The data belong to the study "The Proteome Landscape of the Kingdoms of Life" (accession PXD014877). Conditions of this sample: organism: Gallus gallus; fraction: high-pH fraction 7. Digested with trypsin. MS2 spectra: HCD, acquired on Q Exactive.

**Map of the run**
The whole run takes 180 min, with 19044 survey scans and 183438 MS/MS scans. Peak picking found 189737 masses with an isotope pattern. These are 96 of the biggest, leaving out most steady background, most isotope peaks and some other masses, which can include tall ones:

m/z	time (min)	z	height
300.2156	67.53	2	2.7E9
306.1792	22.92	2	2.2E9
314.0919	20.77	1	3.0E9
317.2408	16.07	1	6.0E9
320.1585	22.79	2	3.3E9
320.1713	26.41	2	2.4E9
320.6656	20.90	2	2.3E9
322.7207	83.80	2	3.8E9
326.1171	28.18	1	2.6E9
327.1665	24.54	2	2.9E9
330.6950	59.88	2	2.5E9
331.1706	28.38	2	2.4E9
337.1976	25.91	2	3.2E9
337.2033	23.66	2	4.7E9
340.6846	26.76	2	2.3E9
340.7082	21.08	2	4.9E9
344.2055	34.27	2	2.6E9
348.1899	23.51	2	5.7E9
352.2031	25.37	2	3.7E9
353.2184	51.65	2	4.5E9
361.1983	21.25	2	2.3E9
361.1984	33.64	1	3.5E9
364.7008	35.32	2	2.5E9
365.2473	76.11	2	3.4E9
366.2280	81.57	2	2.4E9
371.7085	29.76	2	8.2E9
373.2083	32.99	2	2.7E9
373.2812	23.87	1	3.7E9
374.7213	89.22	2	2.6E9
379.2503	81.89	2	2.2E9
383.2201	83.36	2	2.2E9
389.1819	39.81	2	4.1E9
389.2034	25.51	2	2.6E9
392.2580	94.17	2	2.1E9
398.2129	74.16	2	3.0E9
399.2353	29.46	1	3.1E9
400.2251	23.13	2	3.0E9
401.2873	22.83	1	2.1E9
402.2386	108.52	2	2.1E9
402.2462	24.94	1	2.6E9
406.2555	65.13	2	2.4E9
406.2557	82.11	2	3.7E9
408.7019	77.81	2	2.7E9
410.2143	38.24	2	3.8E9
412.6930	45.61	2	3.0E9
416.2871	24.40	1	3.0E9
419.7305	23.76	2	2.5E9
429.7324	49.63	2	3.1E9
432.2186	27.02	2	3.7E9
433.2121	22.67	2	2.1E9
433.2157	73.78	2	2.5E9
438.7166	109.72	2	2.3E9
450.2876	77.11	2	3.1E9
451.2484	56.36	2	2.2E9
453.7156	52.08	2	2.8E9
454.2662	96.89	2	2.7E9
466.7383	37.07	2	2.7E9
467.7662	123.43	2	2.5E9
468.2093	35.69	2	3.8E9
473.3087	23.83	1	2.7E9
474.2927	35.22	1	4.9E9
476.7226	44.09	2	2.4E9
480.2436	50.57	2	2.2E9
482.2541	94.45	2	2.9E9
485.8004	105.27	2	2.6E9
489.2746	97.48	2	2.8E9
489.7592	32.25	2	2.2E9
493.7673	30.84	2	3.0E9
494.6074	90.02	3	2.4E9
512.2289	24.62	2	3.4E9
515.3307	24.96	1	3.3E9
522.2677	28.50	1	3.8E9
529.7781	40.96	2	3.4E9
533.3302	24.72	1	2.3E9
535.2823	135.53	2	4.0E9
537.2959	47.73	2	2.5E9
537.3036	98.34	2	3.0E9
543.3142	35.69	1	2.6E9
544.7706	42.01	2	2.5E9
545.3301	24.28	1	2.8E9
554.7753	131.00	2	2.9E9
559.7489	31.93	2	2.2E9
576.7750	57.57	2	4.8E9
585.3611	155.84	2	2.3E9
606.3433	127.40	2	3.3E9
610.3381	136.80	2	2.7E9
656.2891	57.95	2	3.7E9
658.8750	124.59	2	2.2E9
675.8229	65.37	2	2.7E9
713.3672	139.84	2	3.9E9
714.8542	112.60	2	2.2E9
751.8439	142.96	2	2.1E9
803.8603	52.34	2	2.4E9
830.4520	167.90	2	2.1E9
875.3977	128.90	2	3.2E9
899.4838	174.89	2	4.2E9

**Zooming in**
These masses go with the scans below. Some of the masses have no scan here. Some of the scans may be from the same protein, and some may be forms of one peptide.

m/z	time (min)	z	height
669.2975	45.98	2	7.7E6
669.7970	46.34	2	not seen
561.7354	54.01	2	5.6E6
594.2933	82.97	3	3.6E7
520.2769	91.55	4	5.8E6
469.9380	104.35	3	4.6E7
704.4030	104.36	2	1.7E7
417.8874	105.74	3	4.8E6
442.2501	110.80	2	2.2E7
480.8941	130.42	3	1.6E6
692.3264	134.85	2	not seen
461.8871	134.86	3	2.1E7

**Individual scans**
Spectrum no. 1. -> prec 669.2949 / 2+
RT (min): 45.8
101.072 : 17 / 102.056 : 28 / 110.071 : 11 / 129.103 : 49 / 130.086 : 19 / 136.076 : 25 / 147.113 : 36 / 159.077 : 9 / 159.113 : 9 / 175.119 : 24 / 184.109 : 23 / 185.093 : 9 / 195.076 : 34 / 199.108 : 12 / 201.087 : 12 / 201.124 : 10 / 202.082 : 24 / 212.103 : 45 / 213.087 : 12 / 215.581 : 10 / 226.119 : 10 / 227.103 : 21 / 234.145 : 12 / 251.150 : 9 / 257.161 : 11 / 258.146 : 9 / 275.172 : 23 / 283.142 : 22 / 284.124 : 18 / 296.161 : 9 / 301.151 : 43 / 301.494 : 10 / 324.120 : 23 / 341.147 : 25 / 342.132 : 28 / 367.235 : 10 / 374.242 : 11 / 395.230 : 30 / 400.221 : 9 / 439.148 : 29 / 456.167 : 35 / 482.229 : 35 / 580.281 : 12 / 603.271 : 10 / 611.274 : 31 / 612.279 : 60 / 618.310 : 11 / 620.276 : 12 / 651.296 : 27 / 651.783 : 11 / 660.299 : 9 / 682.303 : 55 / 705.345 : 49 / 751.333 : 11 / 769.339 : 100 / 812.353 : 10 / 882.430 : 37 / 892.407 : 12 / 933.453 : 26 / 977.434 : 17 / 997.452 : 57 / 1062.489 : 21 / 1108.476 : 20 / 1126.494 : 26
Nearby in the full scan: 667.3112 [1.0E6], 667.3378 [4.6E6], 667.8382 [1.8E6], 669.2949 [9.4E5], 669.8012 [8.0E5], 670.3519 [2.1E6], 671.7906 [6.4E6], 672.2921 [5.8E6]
Match: NPEDLSAETM[Oxidation]SK [high]
Identified fragments:
147.113  y1
234.145  y2
482.229  y4
611.274  y5
682.303  y6
769.339  y7
882.430  y8
997.452  y9
1126.494  y10
612.279  y11++
212.103  b2
341.147  b3
456.167  b4
129.103  y1-H2O
130.086  y1-NH3
618.310  y6-CH4SO
705.345  y7-CH4SO
751.333  y7-H2O
933.453  y9-CH4SO
1062.489  y10-CH4SO
1108.476  y10-H2O
580.281  y11-CH4SO++
603.271  y11-H2O++
195.076  b2-NH3
324.120  b3-NH3
439.148  b4-NH3
184.109  a2
660.299  precursor-H2O++
159.077  int(SA)
199.108  int(PE-CO)
201.087  int(AE)
201.124  int(LS)
227.103  int(PE)
342.132  int(PED)
102.056  Imm-E

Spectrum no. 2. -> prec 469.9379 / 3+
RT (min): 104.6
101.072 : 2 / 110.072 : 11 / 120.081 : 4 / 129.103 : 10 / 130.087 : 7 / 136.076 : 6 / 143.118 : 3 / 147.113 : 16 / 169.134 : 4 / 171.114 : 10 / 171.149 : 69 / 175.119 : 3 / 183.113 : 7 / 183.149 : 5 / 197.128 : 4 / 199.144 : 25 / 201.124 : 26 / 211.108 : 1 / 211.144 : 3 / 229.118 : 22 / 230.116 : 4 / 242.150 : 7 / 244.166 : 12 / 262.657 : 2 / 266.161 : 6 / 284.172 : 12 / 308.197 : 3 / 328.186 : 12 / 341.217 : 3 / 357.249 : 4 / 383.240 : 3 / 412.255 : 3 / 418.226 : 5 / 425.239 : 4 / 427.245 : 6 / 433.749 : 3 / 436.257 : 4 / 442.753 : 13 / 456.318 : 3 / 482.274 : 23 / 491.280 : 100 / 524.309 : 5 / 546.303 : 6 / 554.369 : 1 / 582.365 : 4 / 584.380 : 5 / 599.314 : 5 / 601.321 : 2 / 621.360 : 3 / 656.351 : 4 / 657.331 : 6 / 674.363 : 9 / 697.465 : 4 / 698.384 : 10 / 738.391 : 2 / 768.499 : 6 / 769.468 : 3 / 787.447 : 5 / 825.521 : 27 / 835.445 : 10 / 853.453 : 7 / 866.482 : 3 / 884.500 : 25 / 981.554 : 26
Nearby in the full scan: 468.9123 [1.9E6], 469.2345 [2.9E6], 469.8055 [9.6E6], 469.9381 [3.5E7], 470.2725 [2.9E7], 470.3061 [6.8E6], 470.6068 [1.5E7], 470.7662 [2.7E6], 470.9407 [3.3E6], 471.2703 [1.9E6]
Match: VVEVPPIQYVHK [high]
Identified fragments:
147.113  y1
284.172  y2
383.240  y3
546.303  y4
674.363  y5
787.447  y6
884.500  y7
442.753  y7++
981.554  y8
491.280  y8++
199.144  b2
328.186  b3
524.309  b5
621.360  b6
129.103  y1-H2O
130.087  y1-NH3
266.161  y2-H2O
657.331  y5-NH3
171.149  a2
169.134  int(VP-CO)
183.149  int(PI-CO)
197.128  int(VP)
201.124  int(VE-CO)
211.108  int(VE-H2O)
211.144  int(PI)
229.118  int(VE)
242.150  int(IQ)
308.197  int(PPI)
425.239  int(VEVP)
436.257  int(PPIQ)
698.384  int(PPIQYV)
738.391  int(PIQYVH)
101.072  Imm-Q
110.072  Imm-H
136.076  Imm-Y

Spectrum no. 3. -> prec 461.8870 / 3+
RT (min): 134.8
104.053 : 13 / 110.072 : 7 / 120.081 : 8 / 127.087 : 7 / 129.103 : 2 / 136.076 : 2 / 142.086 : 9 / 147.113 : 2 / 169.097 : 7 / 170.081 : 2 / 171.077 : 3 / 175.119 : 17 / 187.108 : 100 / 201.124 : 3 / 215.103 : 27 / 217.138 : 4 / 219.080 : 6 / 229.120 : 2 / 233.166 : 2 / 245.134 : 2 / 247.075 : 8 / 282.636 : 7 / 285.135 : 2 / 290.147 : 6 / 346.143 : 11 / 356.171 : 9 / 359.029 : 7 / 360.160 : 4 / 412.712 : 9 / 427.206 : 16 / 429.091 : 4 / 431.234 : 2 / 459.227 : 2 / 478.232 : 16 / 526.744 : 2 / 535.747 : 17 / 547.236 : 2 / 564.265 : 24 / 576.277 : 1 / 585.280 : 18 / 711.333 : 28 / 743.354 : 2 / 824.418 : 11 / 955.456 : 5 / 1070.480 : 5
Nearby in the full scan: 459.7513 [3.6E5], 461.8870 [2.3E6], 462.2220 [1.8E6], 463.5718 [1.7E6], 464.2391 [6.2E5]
Match: DVVDMLFHHDR [high]
Identified fragments:
175.119  y1
290.147  y2
427.206  y3
564.265  y4
282.636  y4++
711.333  y5
356.171  y5++
824.418  y6
412.712  y6++
955.456  y7
478.232  y7++
1070.480  y8
535.747  y8++
585.280  y9++
215.103  b2
547.236  y4-NH3
526.744  y8-H2O++
576.277  y9-H2O++
187.108  a2
217.138  int(ML-CO)
219.080  int(DM-CO)
245.134  int(ML)
247.075  int(DM)
285.135  int(FH)
346.143  int(VDM)
360.160  int(DML)
459.227  int(VDML)
104.053  Imm-M
110.072  Imm-H
120.081  Imm-F

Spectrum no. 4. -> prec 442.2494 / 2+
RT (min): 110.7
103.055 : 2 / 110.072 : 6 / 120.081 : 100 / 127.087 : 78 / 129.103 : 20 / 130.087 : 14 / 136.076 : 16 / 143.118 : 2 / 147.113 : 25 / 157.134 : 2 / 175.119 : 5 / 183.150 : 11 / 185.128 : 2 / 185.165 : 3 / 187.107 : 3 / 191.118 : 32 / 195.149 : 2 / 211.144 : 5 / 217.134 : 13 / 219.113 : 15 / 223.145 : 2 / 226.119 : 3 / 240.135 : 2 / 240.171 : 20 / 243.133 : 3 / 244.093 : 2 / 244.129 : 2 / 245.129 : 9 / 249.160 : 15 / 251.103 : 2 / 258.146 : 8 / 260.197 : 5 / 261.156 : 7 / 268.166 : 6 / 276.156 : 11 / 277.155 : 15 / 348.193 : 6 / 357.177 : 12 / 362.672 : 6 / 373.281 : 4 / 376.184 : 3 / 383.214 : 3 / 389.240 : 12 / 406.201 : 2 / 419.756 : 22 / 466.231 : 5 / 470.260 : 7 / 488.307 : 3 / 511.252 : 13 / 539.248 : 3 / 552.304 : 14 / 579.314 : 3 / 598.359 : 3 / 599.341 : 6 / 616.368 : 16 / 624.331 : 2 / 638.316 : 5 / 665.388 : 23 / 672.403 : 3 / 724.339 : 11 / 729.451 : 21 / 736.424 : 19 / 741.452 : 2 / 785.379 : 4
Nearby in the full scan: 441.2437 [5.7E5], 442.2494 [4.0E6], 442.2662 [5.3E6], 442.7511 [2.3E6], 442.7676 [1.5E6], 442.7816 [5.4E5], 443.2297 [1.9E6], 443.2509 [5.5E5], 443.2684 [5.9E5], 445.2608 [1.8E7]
Match: FALYLEK [high]
Identified fragments:
147.113  y1
276.156  y2
389.240  y3
552.304  y4
665.388  y5
736.424  y6
219.113  b2
129.103  y1-H2O
130.087  y1-NH3
258.146  y2-H2O
191.118  a2
157.134  int(AL-CO)
185.128  int(AL)
243.133  int(LE)
249.160  int(LY-CO)
277.155  int(LY)
348.193  int(ALY)
406.201  int(YLE)
120.081  Imm-F
136.076  Imm-Y

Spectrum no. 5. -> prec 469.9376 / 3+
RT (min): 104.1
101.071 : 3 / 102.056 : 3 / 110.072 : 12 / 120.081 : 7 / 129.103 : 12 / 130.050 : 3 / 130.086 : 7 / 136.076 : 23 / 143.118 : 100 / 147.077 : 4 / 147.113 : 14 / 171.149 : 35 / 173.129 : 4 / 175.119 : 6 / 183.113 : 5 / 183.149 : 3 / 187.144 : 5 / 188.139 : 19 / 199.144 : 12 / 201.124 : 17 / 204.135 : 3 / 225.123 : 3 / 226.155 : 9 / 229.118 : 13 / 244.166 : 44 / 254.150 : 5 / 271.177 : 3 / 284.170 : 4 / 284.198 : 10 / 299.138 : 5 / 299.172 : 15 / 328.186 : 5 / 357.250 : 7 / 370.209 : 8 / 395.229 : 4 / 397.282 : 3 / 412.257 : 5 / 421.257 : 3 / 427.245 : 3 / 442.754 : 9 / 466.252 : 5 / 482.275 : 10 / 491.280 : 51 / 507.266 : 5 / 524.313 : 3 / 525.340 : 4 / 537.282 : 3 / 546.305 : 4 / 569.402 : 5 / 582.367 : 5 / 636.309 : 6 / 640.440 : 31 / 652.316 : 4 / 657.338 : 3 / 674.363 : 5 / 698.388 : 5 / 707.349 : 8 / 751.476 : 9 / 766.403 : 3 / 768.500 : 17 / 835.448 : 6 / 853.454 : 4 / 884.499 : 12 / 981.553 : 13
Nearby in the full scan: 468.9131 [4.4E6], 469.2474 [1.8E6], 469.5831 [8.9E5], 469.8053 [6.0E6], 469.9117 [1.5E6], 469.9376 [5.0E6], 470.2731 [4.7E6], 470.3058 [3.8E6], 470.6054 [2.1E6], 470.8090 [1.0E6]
The same precursor as scan 2. Shared peaks include scan 2's y1, y2, y4, y5, y7, y7++, y8 and y8++.
Match: VVEVPPIQYVHK [high]
Identified fragments:
147.113  y1
284.170  y2
546.305  y4
674.363  y5
884.499  y7
442.754  y7++
981.553  y8
491.280  y8++
199.144  b2
328.186  b3
524.313  b5
129.103  y1-H2O
130.086  y1-NH3
657.338  y5-NH3
171.149  a2
698.388  int(PPIQYV)
101.071  Imm-Q
102.056  Imm-E
110.072  Imm-H
136.076  Imm-Y

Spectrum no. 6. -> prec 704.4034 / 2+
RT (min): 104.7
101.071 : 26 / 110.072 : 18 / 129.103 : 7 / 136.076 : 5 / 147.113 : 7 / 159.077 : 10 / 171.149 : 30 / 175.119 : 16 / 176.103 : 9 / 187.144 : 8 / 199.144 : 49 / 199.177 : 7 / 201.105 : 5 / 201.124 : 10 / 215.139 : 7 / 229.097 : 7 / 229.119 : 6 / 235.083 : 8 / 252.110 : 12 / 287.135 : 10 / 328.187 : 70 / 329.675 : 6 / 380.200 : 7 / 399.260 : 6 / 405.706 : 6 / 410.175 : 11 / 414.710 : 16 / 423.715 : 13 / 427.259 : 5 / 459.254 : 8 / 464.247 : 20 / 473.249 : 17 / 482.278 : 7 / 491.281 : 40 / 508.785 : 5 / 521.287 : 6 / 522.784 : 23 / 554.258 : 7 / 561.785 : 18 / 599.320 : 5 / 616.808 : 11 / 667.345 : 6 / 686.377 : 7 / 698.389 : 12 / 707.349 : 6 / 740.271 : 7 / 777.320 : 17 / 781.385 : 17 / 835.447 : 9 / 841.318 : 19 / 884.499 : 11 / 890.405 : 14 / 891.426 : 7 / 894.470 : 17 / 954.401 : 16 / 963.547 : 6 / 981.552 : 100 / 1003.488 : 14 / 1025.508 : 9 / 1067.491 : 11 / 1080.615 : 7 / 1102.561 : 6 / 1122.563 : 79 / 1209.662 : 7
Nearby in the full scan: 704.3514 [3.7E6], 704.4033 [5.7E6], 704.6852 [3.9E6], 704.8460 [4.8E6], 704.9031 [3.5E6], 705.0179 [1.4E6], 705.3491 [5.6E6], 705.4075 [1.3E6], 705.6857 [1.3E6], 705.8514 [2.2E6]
The same neutral mass as scan 2, in a different charge state and at about the same time. Shared peaks include that scan's b2, b3, y1, y7, y8 and y8++.
Match: VVEVPPIQYVHK [fairly high]
Identified fragments:
147.113  y1
884.499  y7
981.552  y8
491.281  y8++
1080.615  y9
1209.662  y10
199.144  b2
328.187  b3
427.259  b4
129.103  y1-H2O
171.149  a2
399.260  a4
599.320  int(PPIQY)
698.389  int(PPIQYV)
101.071  Imm-Q
110.072  Imm-H
136.076  Imm-Y
Probably mixed in: TGQPMINLYTDR, charge 2, m/z 704.85; its peaks: b2 159.077, y1 175.119, b3 287.135, y4 554.258, y5 667.345, y6 781.385, y7 894.470, y8 1025.508, y9 1122.563

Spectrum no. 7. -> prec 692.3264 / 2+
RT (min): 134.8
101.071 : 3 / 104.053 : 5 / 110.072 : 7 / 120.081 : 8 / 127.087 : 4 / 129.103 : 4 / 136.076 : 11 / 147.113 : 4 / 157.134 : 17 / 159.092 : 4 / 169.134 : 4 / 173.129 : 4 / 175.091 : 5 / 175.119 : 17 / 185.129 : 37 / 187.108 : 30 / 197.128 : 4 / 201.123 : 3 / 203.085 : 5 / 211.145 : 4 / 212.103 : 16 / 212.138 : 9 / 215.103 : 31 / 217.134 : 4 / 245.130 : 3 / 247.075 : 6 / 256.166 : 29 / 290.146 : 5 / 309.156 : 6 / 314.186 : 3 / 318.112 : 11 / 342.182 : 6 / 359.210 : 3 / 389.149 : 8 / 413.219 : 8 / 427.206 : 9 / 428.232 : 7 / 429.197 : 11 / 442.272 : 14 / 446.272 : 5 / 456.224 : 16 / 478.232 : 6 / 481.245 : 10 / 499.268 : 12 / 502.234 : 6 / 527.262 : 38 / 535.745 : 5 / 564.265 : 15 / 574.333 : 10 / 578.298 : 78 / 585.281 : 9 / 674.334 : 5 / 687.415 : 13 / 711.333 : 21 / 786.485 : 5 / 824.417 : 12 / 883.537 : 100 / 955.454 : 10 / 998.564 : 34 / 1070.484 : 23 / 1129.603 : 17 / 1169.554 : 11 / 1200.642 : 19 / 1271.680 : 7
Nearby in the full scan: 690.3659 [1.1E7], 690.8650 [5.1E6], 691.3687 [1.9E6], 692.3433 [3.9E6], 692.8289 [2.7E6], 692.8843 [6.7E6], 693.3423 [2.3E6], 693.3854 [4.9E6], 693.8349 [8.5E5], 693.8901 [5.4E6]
Same neutral mass as scan 3, at another charge and at about the same time. Recurring here: that scan's y4, y5, y6, y7, y7++, y8, y8++ and y9++.
Match: DVVDMLFHHDR [high]
Identified fragments:
175.119  y1
290.146  y2
427.206  y3
564.265  y4
711.333  y5
824.417  y6
955.454  y7
478.232  y7++
1070.484  y8
535.745  y8++
1169.554  y9
585.281  y9++
215.103  b2
429.197  b4
187.108  a2
104.053  Imm-M
110.072  Imm-H
120.081  Imm-F
Probably mixed in: IAAMDPVIQSALR, charge 2, m/z 692.88; its peaks: b2 185.129, b3 256.166, y4 446.272, b5 502.234, y5 574.333, y6 687.415, y7 786.485, y8 883.537, y9 998.564, y10 1129.603, y11 1200.642, y12 1271.680

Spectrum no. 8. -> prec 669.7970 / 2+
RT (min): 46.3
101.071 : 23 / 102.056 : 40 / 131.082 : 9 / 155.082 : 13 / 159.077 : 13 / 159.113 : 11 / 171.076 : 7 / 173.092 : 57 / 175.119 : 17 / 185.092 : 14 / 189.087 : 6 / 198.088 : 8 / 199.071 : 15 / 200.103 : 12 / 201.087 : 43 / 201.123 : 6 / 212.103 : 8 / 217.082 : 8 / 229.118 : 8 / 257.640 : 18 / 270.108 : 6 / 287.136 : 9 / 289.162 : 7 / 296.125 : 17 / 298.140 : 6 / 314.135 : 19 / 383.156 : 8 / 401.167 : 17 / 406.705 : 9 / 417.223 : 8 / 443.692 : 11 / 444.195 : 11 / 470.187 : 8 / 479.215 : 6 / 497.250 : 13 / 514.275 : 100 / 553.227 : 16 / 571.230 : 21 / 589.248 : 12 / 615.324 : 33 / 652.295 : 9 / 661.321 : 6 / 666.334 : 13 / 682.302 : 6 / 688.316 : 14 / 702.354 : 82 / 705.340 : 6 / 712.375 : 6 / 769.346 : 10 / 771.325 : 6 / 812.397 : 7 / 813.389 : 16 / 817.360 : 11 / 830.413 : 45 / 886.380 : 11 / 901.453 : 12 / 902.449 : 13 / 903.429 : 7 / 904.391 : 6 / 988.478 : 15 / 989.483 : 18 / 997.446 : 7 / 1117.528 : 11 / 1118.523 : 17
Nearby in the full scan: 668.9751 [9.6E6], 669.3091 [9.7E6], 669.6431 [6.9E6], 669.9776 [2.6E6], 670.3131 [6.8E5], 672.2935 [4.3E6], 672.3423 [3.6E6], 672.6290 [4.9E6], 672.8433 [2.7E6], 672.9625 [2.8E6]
Match: NPEDLSAETM[Oxidation]SK via the M+1 peak [very low]
Identified fragments:
682.302  y6
769.346  y7
997.446  y9
212.103  b2
705.340  y7-CH4SO
102.056  Imm-E

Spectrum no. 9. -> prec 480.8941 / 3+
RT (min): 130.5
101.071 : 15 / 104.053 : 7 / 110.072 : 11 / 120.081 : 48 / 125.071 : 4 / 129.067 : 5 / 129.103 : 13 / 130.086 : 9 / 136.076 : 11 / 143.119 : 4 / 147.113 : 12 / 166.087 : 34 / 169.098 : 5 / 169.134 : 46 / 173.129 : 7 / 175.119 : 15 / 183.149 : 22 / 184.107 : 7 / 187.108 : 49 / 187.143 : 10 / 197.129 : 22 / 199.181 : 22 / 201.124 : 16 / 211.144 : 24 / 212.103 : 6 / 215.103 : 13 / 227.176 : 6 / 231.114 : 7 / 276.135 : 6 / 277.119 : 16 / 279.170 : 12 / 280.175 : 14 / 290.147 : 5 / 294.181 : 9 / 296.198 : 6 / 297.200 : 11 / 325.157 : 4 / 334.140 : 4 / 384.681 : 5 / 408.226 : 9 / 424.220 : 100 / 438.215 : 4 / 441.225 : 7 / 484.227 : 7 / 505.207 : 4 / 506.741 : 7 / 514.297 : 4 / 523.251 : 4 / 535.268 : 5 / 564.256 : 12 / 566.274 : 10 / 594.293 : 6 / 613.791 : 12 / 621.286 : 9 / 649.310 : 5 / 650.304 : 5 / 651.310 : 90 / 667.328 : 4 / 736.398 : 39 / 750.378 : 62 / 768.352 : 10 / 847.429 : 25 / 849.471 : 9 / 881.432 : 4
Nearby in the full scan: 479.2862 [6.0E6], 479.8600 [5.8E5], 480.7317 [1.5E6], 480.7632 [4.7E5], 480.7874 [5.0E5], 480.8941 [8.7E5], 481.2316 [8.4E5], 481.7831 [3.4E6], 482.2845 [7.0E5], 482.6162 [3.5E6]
Compared with scan 3, this peptide measures about 57.02 Da heavier. Shared peaks include that scan's b2, y1 and y2. Moved by the same mass, divided by the ion's charge: that scan's y3 to 484.227, y4 to 621.286, y5 to 768.352, y5++ to 384.681, y6 to 881.432.
Match: DVVDMLFHH[Carbamidomethyl]DR [medium]
Identified fragments:
175.119  y1
290.147  y2
484.227  y3
621.286  y4
768.352  y5
384.681  y5++
881.432  y6
441.225  y6++
506.741  y7++
564.256  y8++
613.791  y9++
215.103  b2
187.108  a2
104.053  Imm-M
110.072  Imm-H
120.081  Imm-F

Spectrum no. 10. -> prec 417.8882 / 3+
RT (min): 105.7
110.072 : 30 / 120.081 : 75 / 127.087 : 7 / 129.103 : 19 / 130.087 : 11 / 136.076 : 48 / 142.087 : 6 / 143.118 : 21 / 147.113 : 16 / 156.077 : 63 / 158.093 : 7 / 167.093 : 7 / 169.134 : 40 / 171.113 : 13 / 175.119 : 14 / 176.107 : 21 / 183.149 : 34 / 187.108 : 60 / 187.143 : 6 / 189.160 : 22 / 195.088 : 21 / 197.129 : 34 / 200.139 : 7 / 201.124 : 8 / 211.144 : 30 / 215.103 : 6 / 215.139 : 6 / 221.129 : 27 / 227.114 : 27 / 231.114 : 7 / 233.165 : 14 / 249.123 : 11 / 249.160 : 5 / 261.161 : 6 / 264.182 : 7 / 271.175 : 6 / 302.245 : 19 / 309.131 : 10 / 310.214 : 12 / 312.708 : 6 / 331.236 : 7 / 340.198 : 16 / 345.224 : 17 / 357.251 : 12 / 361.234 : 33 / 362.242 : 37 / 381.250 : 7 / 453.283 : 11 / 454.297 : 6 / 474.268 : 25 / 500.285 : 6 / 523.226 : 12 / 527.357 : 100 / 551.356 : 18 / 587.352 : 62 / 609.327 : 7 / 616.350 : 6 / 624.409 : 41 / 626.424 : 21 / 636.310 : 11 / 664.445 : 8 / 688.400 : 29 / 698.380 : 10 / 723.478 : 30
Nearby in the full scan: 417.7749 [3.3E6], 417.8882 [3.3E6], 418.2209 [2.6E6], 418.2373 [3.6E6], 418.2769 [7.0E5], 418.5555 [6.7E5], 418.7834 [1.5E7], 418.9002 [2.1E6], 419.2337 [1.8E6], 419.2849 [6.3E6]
Match: DVGHNIYILAH [fairly high]
Identified fragments:
156.077  y1
227.114  y2
340.198  y3
453.283  y4
616.350  y5
215.103  b2
523.226  b5
636.310  b6
187.108  a2
309.131  int(GHN)
110.072  Imm-H
136.076  Imm-Y

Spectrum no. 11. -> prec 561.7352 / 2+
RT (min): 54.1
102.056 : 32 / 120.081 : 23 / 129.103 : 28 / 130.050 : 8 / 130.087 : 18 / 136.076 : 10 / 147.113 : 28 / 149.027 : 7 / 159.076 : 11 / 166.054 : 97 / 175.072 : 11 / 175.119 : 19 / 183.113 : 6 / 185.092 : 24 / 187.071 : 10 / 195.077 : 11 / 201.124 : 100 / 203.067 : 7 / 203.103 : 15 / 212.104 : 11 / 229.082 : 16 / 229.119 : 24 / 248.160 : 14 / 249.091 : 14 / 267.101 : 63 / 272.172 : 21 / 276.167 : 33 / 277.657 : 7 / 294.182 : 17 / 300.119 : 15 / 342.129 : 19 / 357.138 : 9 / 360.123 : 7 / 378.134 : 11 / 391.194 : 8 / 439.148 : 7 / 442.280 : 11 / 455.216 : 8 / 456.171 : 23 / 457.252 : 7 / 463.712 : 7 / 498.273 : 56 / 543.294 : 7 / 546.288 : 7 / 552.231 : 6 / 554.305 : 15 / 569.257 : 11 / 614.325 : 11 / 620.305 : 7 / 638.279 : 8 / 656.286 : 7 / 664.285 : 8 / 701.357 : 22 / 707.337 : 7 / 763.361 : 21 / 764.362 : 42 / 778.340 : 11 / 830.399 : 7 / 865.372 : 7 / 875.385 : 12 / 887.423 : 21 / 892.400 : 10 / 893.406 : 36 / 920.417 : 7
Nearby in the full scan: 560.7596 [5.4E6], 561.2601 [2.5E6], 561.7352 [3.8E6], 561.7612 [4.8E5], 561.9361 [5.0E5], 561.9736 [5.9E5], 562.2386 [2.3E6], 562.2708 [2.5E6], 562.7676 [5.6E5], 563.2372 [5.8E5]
Against scan 1, this peptide measures about 215.12 Da lighter. Shared peaks include scan 1's b2 and b4. Shifted by that mass: that scan's y4 to 267.101 (y2 here).
Match: NPEDLSAETM[Oxidation] [high]
Identified fragments:
166.054  y1
267.101  y2
212.104  b2
456.171  b4
569.257  b5
656.286  b6
203.103  y2-CH4SO
249.091  y2-H2O
378.134  y3-H2O
195.077  b2-NH3
439.148  b4-NH3
552.231  b5-NH3
638.279  b6-H2O
342.129  int(PED)
455.216  int(PEDL)
102.056  Imm-E

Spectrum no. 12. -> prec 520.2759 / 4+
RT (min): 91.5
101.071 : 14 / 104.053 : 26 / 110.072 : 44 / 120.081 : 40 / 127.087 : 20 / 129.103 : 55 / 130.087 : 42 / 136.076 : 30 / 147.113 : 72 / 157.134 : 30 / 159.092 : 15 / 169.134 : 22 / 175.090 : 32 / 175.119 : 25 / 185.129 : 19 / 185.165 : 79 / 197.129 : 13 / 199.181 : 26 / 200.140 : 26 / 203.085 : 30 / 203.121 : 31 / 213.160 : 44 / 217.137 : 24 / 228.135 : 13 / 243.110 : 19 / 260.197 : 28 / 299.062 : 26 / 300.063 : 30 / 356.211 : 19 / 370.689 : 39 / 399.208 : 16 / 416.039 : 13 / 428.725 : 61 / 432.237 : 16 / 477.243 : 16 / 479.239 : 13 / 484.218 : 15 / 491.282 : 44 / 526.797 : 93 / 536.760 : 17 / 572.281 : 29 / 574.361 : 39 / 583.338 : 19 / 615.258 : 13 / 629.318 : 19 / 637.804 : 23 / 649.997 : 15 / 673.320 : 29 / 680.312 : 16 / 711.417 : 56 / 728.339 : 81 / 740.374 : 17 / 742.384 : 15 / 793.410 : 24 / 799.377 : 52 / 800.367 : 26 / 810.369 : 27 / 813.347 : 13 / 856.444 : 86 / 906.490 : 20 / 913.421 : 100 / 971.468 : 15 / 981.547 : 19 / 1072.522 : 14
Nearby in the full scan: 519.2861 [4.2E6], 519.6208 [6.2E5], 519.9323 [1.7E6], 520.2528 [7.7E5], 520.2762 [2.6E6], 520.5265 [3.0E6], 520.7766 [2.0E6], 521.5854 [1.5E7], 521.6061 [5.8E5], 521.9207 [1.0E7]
Match: IMRPDDANIAGNVHGGTVLK [fairly high]
Identified fragments:
147.113  y1
260.197  y2
574.361  y6
711.417  y7
356.211  y7++
981.547  y10
491.282  y10++
526.797  y11++
583.338  y12++
728.339  b6
799.377  b7
913.421  b8
129.103  y1-H2O
130.087  y1-NH3
217.137  a2
243.110  int(AGN)
484.218  int(RPDD)
104.053  Imm-M
110.072  Imm-H

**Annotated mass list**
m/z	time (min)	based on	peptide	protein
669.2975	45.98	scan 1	NPEDLSAETM[Oxidation]SK	PPME1
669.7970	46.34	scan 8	NPEDLSAETM[Oxidation]SK via the M+1 peak (only a guess)	PPME1, if the peptide is right
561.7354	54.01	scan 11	NPEDLSAETM[Oxidation]	PPME1
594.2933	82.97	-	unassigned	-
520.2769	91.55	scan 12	IMRPDDANIAGNVHGGTVLK	ACOT7
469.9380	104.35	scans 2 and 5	VVEVPPIQYVHK	ACOT7
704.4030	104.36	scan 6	VVEVPPIQYVHK	ACOT7
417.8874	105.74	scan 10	DVGHNIYILAH	ITPR2
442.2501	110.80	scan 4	FALYLEK	Alpha-1,4 glucan phosphorylase (Q7ZZK3)
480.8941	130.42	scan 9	DVVDMLFHH[Carbamidomethyl]DR (uncertain)	Alpha-1,4 glucan phosphorylase (Q7ZZK3), if the peptide is right
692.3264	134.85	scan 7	DVVDMLFHHDR	Alpha-1,4 glucan phosphorylase (Q7ZZK3)
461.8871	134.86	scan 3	DVVDMLFHHDR	Alpha-1,4 glucan phosphorylase (Q7ZZK3)

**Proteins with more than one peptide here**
- Scans 1 and 11: 2 peptides of Protein phosphatase methylesterase 1 (PPME1, A0A8V0XFZ1). These scans cover residues 121-132 of its 388 residues. Scan 8 may belong here too.
- Scans 2, 5, 6 and 12: 2 peptides of palmitoyl-CoA hydrolase (ACOT7, A0A8V0ZAB8). These scans cover residues 31-50 and 145-156 of its 359 residues.
- Scans 3, 4 and 7: 2 peptides of Alpha-1,4 glucan phosphorylase (Q7ZZK3). These scans cover residues 546-552 and 761-771 of its 857 residues. Scan 9 may belong here too.